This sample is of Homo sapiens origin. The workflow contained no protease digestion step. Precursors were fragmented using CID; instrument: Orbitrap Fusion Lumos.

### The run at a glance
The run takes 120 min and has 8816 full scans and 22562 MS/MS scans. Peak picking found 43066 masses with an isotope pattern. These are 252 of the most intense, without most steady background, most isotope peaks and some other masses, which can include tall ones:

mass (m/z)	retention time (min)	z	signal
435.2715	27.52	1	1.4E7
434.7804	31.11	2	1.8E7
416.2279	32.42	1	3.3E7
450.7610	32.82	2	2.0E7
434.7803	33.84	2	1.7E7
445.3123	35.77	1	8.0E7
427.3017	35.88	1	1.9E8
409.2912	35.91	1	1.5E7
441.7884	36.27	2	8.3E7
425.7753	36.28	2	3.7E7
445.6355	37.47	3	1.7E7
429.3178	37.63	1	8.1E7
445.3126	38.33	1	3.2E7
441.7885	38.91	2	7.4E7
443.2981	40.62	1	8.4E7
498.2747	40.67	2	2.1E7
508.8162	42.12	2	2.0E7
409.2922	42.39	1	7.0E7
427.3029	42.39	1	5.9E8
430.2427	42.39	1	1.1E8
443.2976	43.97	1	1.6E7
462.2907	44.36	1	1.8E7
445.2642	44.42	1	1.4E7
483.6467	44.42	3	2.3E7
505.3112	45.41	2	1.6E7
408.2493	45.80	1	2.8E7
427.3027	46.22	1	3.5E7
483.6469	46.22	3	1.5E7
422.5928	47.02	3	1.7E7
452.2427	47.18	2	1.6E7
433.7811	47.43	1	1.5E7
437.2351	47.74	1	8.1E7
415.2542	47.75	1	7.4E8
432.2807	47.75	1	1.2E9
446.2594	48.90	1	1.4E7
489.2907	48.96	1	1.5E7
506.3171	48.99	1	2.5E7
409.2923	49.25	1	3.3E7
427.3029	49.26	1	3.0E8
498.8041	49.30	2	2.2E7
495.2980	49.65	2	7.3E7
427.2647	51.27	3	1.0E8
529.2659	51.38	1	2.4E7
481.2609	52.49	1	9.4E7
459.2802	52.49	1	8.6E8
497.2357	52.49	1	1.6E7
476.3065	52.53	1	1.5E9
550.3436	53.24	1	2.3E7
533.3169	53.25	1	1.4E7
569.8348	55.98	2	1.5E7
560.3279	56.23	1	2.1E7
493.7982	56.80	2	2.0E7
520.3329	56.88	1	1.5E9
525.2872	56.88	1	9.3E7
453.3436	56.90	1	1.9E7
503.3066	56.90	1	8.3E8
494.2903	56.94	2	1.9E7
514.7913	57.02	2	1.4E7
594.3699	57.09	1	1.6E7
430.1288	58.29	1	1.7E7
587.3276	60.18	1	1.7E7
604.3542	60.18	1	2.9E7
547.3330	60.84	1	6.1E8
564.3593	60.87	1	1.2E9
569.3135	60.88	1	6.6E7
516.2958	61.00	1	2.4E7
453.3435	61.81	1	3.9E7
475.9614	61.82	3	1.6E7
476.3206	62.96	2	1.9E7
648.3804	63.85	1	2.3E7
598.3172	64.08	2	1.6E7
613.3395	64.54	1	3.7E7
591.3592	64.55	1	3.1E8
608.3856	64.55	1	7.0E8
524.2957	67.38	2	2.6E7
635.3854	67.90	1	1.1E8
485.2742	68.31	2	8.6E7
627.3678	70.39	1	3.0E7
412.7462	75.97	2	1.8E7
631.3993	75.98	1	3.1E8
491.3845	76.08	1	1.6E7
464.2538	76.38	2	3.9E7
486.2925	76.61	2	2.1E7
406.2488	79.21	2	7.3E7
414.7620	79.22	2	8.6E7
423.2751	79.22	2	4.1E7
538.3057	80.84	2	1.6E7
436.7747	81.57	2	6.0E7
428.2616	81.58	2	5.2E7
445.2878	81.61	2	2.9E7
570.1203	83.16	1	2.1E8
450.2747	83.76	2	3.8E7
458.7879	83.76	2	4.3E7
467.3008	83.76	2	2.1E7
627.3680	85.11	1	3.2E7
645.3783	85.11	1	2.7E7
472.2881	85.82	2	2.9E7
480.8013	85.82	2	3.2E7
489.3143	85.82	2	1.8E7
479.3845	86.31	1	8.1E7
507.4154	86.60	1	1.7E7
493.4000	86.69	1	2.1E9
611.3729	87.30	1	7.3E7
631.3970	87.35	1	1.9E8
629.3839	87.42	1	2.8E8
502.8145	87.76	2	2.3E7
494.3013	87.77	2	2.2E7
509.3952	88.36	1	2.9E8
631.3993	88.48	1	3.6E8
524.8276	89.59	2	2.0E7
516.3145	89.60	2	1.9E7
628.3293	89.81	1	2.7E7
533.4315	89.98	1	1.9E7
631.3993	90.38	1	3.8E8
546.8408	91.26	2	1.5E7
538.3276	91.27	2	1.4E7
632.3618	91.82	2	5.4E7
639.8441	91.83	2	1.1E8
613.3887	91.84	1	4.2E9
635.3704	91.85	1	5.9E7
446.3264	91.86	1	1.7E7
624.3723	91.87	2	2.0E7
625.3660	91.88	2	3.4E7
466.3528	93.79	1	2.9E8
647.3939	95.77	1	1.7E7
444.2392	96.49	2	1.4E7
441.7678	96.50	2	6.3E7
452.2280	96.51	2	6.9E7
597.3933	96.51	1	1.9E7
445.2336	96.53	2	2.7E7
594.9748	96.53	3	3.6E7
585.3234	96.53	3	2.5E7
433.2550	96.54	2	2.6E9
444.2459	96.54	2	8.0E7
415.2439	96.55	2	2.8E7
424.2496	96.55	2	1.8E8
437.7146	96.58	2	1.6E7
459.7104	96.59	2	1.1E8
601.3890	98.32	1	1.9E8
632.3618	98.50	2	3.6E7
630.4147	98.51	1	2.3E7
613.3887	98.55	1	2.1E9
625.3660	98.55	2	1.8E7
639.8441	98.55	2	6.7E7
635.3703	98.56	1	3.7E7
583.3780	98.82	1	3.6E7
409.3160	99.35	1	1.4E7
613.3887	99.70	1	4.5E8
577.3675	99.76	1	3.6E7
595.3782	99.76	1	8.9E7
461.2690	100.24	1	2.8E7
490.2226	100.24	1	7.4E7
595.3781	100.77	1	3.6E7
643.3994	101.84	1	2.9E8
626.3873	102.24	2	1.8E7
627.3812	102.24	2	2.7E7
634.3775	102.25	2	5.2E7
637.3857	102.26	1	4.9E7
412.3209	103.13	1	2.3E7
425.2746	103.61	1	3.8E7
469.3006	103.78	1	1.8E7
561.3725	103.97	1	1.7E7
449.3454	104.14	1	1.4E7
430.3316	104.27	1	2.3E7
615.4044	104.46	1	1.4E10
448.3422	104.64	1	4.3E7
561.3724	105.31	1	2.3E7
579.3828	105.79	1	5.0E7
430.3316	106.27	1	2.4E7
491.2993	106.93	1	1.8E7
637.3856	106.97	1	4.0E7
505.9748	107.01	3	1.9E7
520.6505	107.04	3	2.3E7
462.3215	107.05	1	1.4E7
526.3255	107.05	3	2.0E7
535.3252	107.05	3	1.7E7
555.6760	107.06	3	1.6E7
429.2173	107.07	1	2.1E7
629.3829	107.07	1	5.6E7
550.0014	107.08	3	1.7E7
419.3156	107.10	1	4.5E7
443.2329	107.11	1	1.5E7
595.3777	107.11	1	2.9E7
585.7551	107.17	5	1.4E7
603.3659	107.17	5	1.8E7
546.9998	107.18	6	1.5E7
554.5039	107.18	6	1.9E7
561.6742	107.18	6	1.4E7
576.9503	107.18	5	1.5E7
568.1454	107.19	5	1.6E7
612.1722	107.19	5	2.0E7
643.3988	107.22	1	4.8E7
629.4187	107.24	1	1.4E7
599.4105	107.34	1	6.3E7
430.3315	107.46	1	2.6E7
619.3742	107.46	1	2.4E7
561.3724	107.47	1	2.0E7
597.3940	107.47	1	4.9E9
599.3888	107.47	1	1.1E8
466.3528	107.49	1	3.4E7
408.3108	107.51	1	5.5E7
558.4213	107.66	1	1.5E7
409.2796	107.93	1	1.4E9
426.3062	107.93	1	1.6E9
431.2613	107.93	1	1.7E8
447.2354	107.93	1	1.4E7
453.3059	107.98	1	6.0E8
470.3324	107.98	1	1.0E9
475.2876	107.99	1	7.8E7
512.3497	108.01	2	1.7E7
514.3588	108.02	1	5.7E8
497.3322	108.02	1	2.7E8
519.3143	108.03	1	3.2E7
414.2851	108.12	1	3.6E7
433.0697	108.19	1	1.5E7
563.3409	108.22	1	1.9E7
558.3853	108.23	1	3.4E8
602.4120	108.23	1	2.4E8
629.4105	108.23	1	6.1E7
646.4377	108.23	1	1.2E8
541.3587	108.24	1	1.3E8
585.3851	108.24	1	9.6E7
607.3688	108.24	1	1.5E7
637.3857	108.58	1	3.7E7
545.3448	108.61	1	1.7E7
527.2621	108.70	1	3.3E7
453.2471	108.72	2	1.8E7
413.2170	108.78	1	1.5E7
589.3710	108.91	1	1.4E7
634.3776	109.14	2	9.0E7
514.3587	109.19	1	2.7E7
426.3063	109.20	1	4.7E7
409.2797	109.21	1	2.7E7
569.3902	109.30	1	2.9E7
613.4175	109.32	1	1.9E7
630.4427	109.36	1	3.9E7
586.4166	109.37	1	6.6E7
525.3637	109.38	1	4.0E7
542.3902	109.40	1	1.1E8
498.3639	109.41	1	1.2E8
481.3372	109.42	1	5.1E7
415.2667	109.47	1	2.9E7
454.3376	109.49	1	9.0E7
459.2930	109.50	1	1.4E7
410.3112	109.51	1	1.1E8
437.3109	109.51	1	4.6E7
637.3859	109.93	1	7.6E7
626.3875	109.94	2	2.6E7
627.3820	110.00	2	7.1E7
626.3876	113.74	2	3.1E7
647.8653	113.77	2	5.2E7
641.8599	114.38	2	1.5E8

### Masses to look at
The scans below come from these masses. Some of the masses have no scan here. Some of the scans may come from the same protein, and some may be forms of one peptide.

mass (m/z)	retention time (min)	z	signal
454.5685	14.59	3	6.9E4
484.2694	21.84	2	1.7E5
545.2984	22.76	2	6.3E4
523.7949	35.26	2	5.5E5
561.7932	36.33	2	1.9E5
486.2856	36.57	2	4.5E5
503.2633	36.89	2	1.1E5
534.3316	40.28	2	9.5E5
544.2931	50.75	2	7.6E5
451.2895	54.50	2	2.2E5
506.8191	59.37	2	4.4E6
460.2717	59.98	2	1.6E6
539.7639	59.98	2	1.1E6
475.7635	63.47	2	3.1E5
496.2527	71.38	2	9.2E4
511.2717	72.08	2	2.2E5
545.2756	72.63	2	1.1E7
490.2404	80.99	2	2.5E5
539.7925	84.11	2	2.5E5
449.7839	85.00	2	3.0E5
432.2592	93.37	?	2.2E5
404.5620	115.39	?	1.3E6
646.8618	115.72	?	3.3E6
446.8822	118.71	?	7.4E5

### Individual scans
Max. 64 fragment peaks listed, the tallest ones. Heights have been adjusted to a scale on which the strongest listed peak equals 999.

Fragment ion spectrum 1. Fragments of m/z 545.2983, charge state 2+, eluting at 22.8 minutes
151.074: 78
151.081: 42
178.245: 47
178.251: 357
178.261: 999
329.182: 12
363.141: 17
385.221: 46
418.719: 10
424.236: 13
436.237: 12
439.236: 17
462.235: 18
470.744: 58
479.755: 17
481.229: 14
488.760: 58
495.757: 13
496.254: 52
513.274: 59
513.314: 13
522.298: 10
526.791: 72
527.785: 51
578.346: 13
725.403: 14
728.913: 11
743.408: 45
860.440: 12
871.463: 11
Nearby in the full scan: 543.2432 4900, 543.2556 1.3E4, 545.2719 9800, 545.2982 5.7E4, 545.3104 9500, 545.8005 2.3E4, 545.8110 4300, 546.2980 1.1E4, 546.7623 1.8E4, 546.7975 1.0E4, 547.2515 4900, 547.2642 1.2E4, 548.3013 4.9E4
Marked peaks: b3 = 385.221; b4 = 513.314; b6 = 743.408; b7 = 871.463; b7++ = 436.237; b8++ = 479.755; y3-H2O = 329.182; b6-H2O = 725.403; b8-H2O++ = 470.744
Leading candidate: RLDKTEQSL (90%)
Source protein: Leucine zipper protein 1 (LUZP1, Q86V48)

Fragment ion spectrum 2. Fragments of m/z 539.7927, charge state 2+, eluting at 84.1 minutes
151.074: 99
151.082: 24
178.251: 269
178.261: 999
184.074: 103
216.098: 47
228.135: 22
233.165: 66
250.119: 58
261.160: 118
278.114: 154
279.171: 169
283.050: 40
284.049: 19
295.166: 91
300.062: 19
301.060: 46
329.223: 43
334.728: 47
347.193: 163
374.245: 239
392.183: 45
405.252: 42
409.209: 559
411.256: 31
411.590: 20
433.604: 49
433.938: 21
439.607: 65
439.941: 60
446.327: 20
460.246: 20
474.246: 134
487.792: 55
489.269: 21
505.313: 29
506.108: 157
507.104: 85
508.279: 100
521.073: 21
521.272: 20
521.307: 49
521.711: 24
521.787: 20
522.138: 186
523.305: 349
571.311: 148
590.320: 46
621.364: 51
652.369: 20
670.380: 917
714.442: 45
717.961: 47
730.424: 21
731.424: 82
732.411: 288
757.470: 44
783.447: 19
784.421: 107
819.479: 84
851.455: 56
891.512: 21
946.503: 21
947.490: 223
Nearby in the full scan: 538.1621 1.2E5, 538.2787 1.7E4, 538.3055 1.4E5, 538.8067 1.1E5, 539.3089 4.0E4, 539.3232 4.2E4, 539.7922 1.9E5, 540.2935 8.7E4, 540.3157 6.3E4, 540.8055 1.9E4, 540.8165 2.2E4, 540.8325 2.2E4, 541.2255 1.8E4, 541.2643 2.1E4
Marked peaks: y2 = 295.166; y3 = 409.209; y4 = 508.279; y5 = 621.364; y7 = 851.455; b2 = 228.135; b5 = 571.311; b6 = 670.380; b7 = 784.421; b8 = 947.490; y3-NH3 = 392.183; b6-H2O = 652.369
Leading candidate: NITELVNYL (99%)
Source protein: Kinetochore-associated protein 1 (KNTC1, P50748)

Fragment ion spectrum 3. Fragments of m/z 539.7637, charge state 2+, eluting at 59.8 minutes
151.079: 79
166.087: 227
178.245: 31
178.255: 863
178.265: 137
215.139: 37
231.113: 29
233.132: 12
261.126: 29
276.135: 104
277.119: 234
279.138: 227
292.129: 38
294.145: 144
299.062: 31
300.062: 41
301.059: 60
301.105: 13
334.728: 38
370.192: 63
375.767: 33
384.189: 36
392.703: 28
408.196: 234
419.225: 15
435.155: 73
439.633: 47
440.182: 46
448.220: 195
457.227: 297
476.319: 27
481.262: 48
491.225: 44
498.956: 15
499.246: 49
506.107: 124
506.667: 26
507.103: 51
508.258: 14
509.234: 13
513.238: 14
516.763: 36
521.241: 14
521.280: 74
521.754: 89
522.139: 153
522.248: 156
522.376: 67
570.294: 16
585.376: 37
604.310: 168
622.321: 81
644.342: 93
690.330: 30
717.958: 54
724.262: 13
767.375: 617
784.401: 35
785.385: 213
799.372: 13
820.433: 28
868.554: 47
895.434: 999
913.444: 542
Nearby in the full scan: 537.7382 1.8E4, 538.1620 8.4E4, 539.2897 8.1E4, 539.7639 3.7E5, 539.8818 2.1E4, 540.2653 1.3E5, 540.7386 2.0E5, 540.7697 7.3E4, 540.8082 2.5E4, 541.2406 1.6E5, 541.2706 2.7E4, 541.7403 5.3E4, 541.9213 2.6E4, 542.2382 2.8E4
Marked peaks: y1 = 166.087; y2 = 294.145; y4 = 570.294; y6 = 820.433; b4 = 509.234; b5 = 622.321; b6 = 785.385; b7 = 913.444; b7++ = 457.227; y2-H2O = 276.135; y2-NH3 = 277.119; y3-NH3 = 440.182; y5-NH3 = 690.330; b4-H2O = 491.225; b5-H2O = 604.310; b6-H2O = 767.375; b6-H2O++ = 384.189; b7-H2O = 895.434; b7-H2O++ = 448.220; int(YQ) = 292.129
Leading candidate: EEIHIYQF (99%)
Source protein: Septin-1 (SEPTIN1, Q8WYJ6)

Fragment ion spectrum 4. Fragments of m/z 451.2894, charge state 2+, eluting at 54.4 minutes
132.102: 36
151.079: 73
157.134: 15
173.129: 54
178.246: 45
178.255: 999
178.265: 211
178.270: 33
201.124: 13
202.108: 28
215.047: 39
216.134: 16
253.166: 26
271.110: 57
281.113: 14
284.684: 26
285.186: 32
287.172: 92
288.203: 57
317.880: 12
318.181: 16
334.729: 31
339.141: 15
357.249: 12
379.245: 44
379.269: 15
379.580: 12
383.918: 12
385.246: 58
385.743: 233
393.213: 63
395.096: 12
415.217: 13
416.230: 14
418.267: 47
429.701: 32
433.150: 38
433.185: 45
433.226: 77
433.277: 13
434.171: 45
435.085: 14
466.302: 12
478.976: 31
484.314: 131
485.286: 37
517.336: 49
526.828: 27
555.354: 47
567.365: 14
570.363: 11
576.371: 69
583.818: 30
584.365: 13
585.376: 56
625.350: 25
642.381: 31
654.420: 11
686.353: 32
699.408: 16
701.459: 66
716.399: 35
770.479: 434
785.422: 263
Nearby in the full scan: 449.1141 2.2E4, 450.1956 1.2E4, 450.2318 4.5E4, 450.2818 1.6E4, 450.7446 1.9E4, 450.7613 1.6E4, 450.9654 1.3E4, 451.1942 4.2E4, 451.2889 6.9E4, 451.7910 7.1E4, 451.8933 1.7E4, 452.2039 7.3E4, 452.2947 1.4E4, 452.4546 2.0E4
Marked peaks: y1 = 132.102; y4 = 418.267; y5 = 517.336; y7 = 701.459; b2 = 201.124; b4 = 385.246; b5 = 484.314; b6 = 555.354; b7 = 642.381; b8 = 770.479; b8++ = 385.743; b5-H2O = 466.302; a2 = 173.129; a4 = 357.249; int(ASK) = 287.172
Leading candidate: SLALVASKL (99%)
Source protein: GEM-interacting protein (GMIP, Q9P107)

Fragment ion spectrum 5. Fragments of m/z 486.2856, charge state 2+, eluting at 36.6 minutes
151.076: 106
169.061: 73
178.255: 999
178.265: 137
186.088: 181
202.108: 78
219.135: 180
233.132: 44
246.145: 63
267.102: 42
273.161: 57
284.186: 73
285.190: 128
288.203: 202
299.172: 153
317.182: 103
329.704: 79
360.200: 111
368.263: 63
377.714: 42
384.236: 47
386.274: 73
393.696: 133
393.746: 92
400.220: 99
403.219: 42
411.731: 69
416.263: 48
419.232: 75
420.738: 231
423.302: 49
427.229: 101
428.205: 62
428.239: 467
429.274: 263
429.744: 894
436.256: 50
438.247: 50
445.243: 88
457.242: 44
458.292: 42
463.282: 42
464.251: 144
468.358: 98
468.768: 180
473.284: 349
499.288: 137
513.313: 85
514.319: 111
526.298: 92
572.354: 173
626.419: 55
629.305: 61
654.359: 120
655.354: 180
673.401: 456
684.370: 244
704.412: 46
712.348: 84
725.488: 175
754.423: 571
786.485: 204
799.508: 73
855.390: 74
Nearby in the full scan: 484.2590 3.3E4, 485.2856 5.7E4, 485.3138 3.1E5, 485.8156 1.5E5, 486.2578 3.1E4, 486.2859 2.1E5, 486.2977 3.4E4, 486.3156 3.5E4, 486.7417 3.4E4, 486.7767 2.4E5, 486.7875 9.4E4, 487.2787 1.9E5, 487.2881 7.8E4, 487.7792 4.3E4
Marked peaks: y2 = 288.203; y3 = 416.263; y4 = 473.284; y5 = 572.354; y6 = 673.401; y7 = 786.485; y7++ = 393.746; b2 = 186.088; b3 = 299.172; b4 = 400.220; b5 = 499.288; b7 = 684.370; b8++ = 420.738; b2-NH3 = 169.061; b8-H2O++ = 411.731
Leading candidate: GQITVGQRI (99%)
Source protein: Serine/threonine-protein kinase B-raf (BRAF, P15056)

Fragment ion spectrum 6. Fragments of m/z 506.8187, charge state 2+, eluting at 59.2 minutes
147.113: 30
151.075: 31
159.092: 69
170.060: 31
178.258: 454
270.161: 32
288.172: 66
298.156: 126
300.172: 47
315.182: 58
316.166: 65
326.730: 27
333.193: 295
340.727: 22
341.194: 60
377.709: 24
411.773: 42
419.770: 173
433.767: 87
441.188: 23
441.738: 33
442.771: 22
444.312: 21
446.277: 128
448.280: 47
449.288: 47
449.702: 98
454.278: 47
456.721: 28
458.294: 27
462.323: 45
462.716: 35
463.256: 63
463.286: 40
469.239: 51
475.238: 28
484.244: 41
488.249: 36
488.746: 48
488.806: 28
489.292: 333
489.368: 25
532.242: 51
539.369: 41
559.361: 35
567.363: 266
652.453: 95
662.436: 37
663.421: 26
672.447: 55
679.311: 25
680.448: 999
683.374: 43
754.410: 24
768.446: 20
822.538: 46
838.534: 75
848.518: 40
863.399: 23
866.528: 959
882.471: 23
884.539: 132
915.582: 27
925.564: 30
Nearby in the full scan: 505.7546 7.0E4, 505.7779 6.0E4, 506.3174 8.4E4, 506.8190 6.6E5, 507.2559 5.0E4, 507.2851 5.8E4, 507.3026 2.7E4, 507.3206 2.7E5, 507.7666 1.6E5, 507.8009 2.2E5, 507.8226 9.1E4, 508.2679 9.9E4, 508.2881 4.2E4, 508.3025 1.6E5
Marked peaks: y1 = 147.113; y2 = 333.193; y3 = 446.277; y4 = 559.361; y5 = 672.447; y7 = 915.582; y7++ = 458.294; b3 = 341.194; b4 = 454.278; b5 = 567.363; b6 = 680.448; b6++ = 340.727; b7 = 866.528; b7++ = 433.767; y2-H2O = 315.182; y2-NH3 = 316.166; y7-H2O++ = 449.288; b6-H2O = 662.436; b6-NH3 = 663.421; b7-H2O = 848.518; a5 = 539.369; a6 = 652.453; a7 = 838.534; int(LW) = 300.172; immonium W = 159.092
Leading candidate: PSRILLWK (99%)
Source protein: Matrix remodeling-associated protein 8 (MXRA8, Q9BRK3)

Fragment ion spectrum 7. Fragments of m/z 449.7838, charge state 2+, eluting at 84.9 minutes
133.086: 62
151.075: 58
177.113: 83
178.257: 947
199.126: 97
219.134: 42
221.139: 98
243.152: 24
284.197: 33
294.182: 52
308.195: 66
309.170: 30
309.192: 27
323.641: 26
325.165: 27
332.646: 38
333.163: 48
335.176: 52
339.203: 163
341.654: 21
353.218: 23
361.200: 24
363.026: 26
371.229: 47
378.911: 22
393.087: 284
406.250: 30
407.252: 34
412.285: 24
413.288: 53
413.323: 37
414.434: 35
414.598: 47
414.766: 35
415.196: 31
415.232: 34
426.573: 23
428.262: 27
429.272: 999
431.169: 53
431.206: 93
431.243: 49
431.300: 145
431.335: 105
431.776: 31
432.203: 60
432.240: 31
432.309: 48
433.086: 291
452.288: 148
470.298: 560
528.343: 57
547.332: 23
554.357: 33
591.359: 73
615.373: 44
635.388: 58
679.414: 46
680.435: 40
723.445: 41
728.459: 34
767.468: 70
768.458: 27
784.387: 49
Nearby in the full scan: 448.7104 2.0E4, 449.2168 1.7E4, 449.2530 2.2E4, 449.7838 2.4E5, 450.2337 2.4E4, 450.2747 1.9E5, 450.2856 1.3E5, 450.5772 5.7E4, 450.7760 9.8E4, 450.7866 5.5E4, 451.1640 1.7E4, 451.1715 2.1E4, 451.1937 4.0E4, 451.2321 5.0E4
Marked peaks: y2 = 219.134; y4 = 429.272; y5 = 528.343; y6 = 615.373; y7 = 728.459; b3 = 284.197; b4 = 371.229; b5 = 470.298; b7 = 680.435; b8 = 767.468; b4-H2O = 353.218; b5-H2O = 452.288
Leading candidate: GIISVPLSI (99%)
Source protein: Dehydrogenase/reductase SDR family member 7 (DHRS7, Q9Y394)

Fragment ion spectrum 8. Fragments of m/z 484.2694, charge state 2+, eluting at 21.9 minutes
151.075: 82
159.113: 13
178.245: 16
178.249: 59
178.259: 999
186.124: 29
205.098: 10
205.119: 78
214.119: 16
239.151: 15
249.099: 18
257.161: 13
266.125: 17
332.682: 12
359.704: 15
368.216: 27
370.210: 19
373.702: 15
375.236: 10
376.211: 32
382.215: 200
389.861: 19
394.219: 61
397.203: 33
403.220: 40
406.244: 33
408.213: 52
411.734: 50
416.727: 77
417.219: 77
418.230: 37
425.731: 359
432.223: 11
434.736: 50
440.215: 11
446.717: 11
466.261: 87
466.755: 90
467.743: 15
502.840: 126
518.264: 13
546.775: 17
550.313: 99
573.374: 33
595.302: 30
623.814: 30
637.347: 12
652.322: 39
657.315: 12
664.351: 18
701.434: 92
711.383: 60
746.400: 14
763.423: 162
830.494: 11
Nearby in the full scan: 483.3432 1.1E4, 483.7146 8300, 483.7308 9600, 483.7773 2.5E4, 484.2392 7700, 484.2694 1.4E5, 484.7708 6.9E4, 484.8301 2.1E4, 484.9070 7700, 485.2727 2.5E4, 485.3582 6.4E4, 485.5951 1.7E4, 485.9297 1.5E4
Marked peaks: y2 = 205.119; y4 = 418.230; y7 = 711.383; b2 = 257.161; b3 = 394.219; b5 = 550.313; b6 = 664.351; b6++ = 332.682; b7 = 763.423; b7++ = 382.215; b8++ = 425.731; b2-H2O = 239.151; b3-H2O = 376.211; b7-NH3 = 746.400; b7-NH3++ = 373.702; b8-H2O++ = 416.727; b8-NH3++ = 417.219; int(GVNV) = 370.210
Leading candidate: KQHGVNVSV (99%)
Source protein: Ubiquitin-associated protein 2-like (UBAP2L, Q14157)

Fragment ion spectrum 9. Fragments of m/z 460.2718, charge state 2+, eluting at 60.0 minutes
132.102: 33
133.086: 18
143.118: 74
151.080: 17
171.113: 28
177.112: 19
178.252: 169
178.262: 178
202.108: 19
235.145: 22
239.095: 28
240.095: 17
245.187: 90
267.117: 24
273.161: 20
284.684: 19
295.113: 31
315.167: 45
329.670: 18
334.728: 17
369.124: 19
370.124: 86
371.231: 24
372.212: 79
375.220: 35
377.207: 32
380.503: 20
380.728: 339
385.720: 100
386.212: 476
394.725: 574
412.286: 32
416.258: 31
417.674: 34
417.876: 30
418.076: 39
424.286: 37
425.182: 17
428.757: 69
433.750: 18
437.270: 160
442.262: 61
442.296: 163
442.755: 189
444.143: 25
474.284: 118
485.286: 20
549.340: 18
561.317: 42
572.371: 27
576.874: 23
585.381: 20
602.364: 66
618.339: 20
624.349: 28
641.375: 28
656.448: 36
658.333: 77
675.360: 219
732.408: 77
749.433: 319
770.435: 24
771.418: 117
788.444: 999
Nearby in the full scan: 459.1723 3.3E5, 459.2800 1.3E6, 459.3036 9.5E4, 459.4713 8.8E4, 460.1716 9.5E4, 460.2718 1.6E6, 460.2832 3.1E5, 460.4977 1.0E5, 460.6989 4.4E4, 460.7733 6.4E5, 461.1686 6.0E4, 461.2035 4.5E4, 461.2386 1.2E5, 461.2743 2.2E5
Marked peaks: y1 = 132.102; y2 = 245.187; y5 = 602.364; y6 = 749.433; y6++ = 375.220; b2 = 171.113; b4 = 474.284; b5 = 561.317; b6 = 675.360; b7 = 788.444; b7++ = 394.725; y6-NH3 = 732.408; b6-NH3 = 658.333; b6-NH3++ = 329.670; b7-H2O = 770.435; b7-NH3 = 771.418; b7-H2O++ = 385.720; b7-NH3++ = 386.212; a2 = 143.118; int(SNL) = 315.167
Leading candidate: GLFRSNLL (99%)
Source protein: BOS complex subunit NOMO1 (NOMO1, Q15155) (or a close relative)

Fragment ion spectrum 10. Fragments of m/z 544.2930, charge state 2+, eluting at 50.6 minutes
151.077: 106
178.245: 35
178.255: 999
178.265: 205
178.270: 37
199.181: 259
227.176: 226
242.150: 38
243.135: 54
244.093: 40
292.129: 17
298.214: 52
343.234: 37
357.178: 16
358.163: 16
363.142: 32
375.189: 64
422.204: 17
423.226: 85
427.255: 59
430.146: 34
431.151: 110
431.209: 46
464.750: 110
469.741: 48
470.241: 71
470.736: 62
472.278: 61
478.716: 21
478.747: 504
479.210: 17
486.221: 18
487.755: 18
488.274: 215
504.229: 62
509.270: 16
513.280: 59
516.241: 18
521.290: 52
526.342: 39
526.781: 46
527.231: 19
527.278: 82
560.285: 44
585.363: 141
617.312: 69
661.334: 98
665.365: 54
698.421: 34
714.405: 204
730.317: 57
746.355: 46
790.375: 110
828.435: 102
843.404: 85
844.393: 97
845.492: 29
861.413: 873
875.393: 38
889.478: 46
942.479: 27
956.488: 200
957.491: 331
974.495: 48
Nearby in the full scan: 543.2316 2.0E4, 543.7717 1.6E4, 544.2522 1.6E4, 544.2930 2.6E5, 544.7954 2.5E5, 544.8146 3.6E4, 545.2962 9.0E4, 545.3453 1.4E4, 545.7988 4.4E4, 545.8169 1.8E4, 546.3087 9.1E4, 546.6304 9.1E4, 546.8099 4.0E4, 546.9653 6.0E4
Marked peaks: y3 = 423.226; y4 = 560.285; y5 = 661.334; y6 = 790.375; y7 = 861.413; y7++ = 431.209; y8 = 974.495; y8++ = 487.755; b2 = 227.176; b3 = 298.214; b4 = 427.255; b6 = 665.365; b7 = 828.435; b8 = 956.488; b8++ = 478.747; y2-H2O = 242.150; y2-NH3 = 243.135; y7-H2O = 843.404; y7-NH3 = 844.393; y7-H2O++ = 422.204; b8-H2O++ = 469.741; b8-NH3++ = 470.241; a2 = 199.181; int(YQ) = 292.129
Leading candidate: LLAETHYQL (99%)
Source protein: Nuclear autoantigenic sperm protein (NASP, P49321)
Probable co-eluting peptide: KLTELENEL [z=2] - b3 = 343.234; y3 = 375.189; b4 = 472.278; y4 = 504.229; b5 = 585.363; y5 = 617.312; b6 = 714.405; y6 = 746.355; b8 = 957.491

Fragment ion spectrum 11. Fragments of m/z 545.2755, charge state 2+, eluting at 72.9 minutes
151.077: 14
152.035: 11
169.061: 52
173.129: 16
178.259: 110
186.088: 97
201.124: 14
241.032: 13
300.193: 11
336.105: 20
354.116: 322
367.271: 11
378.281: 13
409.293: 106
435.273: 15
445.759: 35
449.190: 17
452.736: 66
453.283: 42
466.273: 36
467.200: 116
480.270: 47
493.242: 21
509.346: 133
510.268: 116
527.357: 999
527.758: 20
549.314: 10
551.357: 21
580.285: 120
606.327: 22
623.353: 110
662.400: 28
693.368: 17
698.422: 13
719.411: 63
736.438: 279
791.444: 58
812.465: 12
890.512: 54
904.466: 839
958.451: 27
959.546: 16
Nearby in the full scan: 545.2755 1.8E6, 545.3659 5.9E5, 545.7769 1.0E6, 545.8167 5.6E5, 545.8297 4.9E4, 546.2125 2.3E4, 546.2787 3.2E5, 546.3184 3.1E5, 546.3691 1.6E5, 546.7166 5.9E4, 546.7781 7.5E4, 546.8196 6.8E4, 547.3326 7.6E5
Marked peaks: no ion series assigned
Leading candidate: none found

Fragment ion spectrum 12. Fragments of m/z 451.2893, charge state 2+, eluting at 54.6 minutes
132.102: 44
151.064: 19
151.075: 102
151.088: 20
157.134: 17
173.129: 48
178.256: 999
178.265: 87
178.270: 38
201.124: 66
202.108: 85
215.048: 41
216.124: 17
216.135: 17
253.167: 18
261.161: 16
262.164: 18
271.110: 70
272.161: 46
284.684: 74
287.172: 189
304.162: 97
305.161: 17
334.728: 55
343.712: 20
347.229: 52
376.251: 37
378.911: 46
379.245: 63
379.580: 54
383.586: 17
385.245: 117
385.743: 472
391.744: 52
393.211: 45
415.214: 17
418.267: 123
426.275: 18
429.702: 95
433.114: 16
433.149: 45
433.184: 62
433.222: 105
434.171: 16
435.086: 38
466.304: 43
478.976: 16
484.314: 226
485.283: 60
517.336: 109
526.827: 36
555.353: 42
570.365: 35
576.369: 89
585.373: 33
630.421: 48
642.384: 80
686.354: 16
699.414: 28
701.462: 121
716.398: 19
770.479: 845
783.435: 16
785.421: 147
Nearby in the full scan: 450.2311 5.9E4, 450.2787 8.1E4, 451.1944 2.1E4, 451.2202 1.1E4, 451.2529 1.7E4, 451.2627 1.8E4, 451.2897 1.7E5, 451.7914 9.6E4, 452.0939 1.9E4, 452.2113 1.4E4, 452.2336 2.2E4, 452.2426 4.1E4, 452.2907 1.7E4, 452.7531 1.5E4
Same precursor as scan 4 and at about the same time. Shared peaks include that scan's b6, b7, b8, b8++, y1, y4, y5 and y7.
Marked peaks: y1 = 132.102; y3 = 347.229; y4 = 418.267; y5 = 517.336; y6 = 630.421; y7 = 701.462; b2 = 201.124; b3 = 272.161; b4 = 385.245; b5 = 484.314; b6 = 555.353; b7 = 642.384; b8 = 770.479; b8++ = 385.743; b5-H2O = 466.304; a2 = 173.129; int(SK) = 216.135; int(ASK) = 287.172
Leading candidate: SLALVASKL (99%)
Source protein: GEM-interacting protein (GMIP, Q9P107)

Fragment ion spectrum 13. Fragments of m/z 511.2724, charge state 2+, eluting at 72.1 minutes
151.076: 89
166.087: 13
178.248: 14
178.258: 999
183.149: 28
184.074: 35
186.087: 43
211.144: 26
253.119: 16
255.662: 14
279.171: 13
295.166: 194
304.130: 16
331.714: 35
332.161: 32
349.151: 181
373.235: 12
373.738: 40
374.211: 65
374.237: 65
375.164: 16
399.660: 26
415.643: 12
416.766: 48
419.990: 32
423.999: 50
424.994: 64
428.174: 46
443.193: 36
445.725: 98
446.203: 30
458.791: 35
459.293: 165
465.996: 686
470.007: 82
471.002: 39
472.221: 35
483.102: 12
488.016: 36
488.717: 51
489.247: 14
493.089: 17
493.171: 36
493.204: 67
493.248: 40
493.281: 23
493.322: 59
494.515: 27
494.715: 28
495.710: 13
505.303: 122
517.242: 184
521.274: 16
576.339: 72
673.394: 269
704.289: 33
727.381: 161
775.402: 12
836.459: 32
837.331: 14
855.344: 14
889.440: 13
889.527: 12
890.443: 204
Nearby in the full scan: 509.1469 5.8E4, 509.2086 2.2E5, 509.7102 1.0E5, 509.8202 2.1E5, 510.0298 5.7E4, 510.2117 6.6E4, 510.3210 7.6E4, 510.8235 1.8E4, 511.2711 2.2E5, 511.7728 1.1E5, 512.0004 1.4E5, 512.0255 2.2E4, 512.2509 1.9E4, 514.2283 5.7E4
Marked peaks: y2 = 295.166; y4 = 505.303; y5 = 576.339; y6 = 673.394; y7 = 836.459; b2 = 186.087; b3 = 349.151; b4 = 446.203; b5 = 517.242; b7 = 727.381; b8 = 890.443; a5 = 489.247; int(YPA) = 332.161; int(PLY) = 374.211
Leading candidate: GQYPAPLYL (99%)
Source protein: SET-binding protein (SETBP1, Q9Y6X0)

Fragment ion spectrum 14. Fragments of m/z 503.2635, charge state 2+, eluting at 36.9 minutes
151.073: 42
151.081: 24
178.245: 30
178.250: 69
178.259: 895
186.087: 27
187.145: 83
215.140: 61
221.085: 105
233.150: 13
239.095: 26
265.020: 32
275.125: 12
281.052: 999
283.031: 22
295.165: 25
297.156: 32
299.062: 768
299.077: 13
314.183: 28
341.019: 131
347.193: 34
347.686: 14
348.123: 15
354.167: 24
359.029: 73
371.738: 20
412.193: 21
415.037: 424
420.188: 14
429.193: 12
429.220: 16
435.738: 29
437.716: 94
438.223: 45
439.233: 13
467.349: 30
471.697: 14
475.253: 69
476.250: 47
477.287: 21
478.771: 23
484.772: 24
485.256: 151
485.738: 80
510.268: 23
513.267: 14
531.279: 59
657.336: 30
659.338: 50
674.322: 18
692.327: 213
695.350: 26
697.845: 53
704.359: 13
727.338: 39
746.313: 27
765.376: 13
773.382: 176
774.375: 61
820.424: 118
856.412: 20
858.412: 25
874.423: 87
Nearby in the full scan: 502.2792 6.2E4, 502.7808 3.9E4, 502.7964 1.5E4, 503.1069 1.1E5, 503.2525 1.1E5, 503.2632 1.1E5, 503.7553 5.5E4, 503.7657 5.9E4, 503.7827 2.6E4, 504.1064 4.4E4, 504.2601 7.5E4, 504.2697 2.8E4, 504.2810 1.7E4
Marked peaks: y2 = 233.150; y3 = 347.193; y4 = 475.253; y6 = 704.359; b2 = 215.140; b5 = 531.279; b6 = 659.338; b7 = 773.382; b8 = 874.423; b5-H2O = 513.267; b8-H2O = 856.412; a2 = 187.145
Leading candidate: TLSTQQNTL (90%)
Source protein: Ubiquitin-associated protein 2-like (UBAP2L, Q14157)

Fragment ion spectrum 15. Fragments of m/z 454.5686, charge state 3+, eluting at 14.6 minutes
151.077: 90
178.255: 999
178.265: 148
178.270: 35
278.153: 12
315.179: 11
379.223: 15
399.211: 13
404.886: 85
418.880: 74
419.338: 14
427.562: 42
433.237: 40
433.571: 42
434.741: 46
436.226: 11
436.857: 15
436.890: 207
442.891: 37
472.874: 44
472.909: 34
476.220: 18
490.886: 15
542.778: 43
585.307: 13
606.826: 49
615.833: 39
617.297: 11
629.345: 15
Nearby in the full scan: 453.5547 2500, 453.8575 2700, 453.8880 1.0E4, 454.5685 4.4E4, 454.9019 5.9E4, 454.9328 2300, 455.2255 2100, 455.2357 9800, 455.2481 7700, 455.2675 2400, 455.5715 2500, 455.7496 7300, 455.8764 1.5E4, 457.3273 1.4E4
Marked peaks: y2 = 278.153; y5 = 629.345; y5++ = 315.179; y6++ = 379.223; y10++ = 617.297; b4 = 476.220; b9++ = 542.778; b10++ = 606.826; y7-H2O++ = 434.741; y10-CH4SO++ = 585.307; precursor-CH4SO+++ = 433.237; precursor-CH4SO+++ 13C = 433.571
Leading candidate: KM[Oxidation]AEEKLTHKM (90%)
Source protein: Stathmin (STMN1, P16949)

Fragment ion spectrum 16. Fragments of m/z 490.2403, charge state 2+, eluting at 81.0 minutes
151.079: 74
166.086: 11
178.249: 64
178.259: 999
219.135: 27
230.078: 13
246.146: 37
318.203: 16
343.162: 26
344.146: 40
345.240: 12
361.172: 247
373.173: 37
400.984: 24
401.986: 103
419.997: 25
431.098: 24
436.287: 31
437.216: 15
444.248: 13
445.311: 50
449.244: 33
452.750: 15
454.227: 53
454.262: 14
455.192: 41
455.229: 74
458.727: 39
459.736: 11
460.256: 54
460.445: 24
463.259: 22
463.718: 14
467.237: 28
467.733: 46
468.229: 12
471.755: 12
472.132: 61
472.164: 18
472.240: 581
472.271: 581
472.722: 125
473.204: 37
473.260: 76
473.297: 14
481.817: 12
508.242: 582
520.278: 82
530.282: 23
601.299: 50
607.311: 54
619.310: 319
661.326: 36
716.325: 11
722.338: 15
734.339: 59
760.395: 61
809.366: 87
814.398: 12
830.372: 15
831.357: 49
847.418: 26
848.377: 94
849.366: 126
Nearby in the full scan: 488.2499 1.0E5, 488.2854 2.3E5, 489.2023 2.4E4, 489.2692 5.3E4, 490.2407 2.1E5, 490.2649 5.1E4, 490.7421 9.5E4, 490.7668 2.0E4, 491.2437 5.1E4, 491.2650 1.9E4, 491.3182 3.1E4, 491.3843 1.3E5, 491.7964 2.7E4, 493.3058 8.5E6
Marked peaks: y2 = 246.146; y3 = 361.172; y4 = 508.242; y5 = 607.311; y6 = 722.338; y7 = 809.366; b4 = 373.173; b5 = 472.240; b6 = 619.310; b7 = 734.339; b8 = 848.377; y3-H2O = 343.162; y3-NH3 = 344.146; b5-H2O = 454.227; b6-H2O = 601.299; b7-H2O = 716.325; b8-H2O = 830.372; b8-NH3 = 831.357; a5 = 444.248; int(DN) = 230.078
Leading candidate: GLSDVFDNL (99%)
Source protein: Golgi-specific brefeldin A-resistance guanine nucleotide exchange factor 1 (GBF1, Q92538)

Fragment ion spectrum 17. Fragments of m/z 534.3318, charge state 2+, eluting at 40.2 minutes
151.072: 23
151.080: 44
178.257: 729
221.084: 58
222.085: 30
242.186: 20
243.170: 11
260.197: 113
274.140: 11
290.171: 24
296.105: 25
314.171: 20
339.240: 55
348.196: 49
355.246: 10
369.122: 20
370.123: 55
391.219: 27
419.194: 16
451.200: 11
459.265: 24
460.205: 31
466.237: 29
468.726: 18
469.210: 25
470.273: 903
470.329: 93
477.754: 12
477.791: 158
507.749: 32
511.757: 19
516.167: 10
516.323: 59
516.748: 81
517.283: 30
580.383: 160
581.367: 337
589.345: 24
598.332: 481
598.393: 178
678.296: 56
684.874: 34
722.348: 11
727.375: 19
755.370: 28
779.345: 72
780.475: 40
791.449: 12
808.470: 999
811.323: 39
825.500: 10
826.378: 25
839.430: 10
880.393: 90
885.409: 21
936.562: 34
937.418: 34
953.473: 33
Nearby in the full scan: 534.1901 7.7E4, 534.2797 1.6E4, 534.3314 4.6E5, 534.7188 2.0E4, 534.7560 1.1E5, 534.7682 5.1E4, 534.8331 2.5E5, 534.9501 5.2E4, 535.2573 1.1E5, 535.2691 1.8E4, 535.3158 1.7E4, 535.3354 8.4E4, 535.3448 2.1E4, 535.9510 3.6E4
Marked peaks: y2 = 260.197; y5 = 598.393; b3 = 355.246; b4 = 470.273; b5 = 598.332; b6++ = 348.196; b7 = 808.470; b8 = 936.562; y2-H2O = 242.186; y2-NH3 = 243.170; y5-NH3 = 581.367; b7-NH3 = 791.449; a7 = 780.475; int(VVD) = 314.171; int(PLK) = 339.240
Leading candidate: RVVDQPLKL (99%)
Source protein: Parafibromin (CDC73, Q6P1J9)

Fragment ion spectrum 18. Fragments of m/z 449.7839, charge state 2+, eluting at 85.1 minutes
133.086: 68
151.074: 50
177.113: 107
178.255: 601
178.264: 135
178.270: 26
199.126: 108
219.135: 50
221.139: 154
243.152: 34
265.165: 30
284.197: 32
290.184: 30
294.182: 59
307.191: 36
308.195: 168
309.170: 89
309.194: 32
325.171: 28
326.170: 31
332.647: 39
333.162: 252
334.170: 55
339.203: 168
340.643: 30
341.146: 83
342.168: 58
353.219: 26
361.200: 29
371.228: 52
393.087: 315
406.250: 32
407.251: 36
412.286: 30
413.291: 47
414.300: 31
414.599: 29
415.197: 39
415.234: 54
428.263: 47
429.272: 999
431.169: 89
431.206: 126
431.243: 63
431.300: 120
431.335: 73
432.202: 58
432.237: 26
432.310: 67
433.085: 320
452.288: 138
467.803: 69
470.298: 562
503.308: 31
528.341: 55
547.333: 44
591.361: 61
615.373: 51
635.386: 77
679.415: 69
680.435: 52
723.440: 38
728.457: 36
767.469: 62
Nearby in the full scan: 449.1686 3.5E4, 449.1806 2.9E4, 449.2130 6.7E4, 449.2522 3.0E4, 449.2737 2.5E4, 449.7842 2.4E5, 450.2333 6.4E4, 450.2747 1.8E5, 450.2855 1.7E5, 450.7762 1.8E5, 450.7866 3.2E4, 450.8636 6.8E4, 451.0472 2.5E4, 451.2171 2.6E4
Same precursor as scan 7 and at about the same time. Recurring here: scan 7's b5, b7, b8, y2, y4, y5, y6 and y7.
Marked peaks: y2 = 219.135; y4 = 429.272; y5 = 528.341; y6 = 615.373; y7 = 728.457; b3 = 284.197; b4 = 371.228; b5 = 470.298; b7 = 680.435; b8 = 767.469; b4-H2O = 353.219; b5-H2O = 452.288
Leading candidate: GIISVPLSI (99%)
Source protein: Dehydrogenase/reductase SDR family member 7 (DHRS7, Q9Y394)

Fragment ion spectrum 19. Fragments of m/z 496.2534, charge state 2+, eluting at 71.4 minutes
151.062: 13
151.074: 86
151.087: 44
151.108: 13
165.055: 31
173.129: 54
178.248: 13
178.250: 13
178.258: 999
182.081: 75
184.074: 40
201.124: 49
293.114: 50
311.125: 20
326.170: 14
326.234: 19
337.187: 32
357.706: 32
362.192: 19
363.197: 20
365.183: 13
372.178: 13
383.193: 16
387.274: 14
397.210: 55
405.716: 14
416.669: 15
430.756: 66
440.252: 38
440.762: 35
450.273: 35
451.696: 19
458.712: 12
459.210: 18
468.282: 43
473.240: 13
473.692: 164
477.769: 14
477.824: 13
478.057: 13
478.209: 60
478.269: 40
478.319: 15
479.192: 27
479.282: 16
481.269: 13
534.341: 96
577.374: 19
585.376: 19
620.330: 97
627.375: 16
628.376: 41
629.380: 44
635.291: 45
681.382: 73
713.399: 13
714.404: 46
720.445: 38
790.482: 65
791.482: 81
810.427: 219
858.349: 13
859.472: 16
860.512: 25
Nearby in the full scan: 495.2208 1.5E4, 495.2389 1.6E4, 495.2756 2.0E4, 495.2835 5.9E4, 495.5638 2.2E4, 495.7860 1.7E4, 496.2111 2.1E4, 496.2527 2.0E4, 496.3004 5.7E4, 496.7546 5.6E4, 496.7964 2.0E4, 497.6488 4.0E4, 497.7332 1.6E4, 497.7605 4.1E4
Marked peaks: y1 = 182.081; y2 = 311.125; y5 = 620.330; b3 = 372.178; b6 = 681.382; b7 = 810.427; y2-H2O = 293.114
Leading candidate: EEIPVLEY (85%)
Source protein: Peroxisomal acyl-coenzyme A oxidase 3 (ACOX3, O15254)
Probable co-eluting peptide: SLASVFVRL [z=2] - b2 = 201.124; y3 = 387.274; y4 = 534.341; y6 = 720.445; y7 = 791.482

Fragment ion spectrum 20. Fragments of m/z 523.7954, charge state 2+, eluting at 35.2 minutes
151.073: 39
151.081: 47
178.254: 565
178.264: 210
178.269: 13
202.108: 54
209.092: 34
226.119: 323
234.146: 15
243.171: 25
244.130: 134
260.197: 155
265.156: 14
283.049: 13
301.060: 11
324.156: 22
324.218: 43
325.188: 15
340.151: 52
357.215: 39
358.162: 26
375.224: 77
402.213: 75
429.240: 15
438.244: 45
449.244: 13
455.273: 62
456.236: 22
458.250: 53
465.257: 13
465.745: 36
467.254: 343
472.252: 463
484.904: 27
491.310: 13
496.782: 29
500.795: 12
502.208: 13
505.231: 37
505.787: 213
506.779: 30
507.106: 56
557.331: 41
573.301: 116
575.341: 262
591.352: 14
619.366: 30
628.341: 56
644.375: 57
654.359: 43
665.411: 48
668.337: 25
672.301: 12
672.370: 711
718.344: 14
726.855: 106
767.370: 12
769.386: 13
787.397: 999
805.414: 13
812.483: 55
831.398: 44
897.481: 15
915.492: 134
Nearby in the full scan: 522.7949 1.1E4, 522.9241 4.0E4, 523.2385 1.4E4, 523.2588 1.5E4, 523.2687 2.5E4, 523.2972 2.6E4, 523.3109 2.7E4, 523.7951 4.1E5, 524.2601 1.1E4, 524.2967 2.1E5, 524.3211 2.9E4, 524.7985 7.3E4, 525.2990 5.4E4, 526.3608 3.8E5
Marked peaks: y2 = 260.197; y3 = 375.224; y5 = 575.341; b4 = 472.252; b5 = 573.301; b6 = 672.370; b7 = 787.397; b8 = 915.492; b8++ = 458.250; y2-NH3 = 243.171; y3-H2O = 357.215; y5-H2O = 557.331; b6-H2O = 654.359; b7-H2O = 769.386; b8-H2O = 897.481; b8-H2O++ = 449.244; a6 = 644.375; int(DK) = 244.130
Leading candidate: RLSDTVDKL (99%)
Source protein: Liprin-alpha-1 (PPFIA1, Q13136)

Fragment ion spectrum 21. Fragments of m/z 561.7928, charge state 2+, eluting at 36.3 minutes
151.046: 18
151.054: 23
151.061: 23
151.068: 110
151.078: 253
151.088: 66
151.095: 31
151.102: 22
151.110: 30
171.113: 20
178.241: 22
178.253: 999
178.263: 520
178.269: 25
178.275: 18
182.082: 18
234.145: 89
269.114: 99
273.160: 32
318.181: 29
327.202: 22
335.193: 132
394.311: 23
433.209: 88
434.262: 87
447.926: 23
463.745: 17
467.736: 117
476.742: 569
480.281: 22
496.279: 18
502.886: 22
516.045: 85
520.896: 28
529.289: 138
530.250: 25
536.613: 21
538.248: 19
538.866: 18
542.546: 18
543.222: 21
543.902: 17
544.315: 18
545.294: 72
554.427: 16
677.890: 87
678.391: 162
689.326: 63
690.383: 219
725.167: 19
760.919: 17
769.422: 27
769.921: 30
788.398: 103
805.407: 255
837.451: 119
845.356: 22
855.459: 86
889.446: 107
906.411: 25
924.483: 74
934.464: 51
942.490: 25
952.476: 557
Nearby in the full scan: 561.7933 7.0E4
Marked peaks: y2 = 234.145; y3 = 335.193; y4 = 434.262; y7 = 690.383; y8 = 805.407; y9 = 952.476; y9++ = 476.742; b2 = 171.113; b3 = 318.181; b4 = 433.209; b7 = 689.326; b8 = 788.398; b9 = 889.446; y5-H2O = 544.315; y5-NH3 = 545.294; y9-H2O = 934.464; y9-H2O++ = 467.736
Leading candidate: AVFDGAQVTSK (99%)
Source protein: Tumor protein p53-inducible protein 11 (TP53I11, O14683)

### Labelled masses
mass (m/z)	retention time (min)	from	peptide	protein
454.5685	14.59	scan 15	KM[Oxidation]AEEKLTHKM	STMN1
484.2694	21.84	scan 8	KQHGVNVSV	UBAP2L
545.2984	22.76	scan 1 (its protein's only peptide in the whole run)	RLDKTEQSL	LUZP1 (rests on one peptide)
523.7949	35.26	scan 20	RLSDTVDKL	PPFIA1
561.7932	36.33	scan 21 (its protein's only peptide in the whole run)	AVFDGAQVTSK	TP53I11 (rests on one peptide)
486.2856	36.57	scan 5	GQITVGQRI	BRAF
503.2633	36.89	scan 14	TLSTQQNTL	UBAP2L
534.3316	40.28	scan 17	RVVDQPLKL	CDC73
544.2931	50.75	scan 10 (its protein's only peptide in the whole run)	LLAETHYQL	NASP (rests on one peptide)
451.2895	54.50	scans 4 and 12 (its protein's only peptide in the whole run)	SLALVASKL	GMIP (rests on one peptide)
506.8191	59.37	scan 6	PSRILLWK	MXRA8
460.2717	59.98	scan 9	GLFRSNLL	NOMO1 (or a close relative)
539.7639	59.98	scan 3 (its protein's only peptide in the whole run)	EEIHIYQF	SEPTIN1 (rests on one peptide)
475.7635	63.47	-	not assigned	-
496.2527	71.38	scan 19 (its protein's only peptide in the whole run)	EEIPVLEY	ACOX3 (rests on one peptide)
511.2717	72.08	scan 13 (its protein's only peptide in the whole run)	GQYPAPLYL	SETBP1 (rests on one peptide)
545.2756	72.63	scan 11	not assigned	-
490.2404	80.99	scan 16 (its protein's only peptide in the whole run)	GLSDVFDNL	GBF1 (rests on one peptide)
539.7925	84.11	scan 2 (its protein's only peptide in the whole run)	NITELVNYL	KNTC1 (rests on one peptide)
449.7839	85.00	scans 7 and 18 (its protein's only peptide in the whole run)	GIISVPLSI	DHRS7 (rests on one peptide)
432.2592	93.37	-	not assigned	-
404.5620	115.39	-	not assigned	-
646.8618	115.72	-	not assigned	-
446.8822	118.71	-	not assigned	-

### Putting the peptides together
- Scans 8 and 14: 2 peptides of Ubiquitin-associated protein 2-like (UBAP2L, Q14157). These scans cover residues 696-704 and 939-947 of its 1087 residues.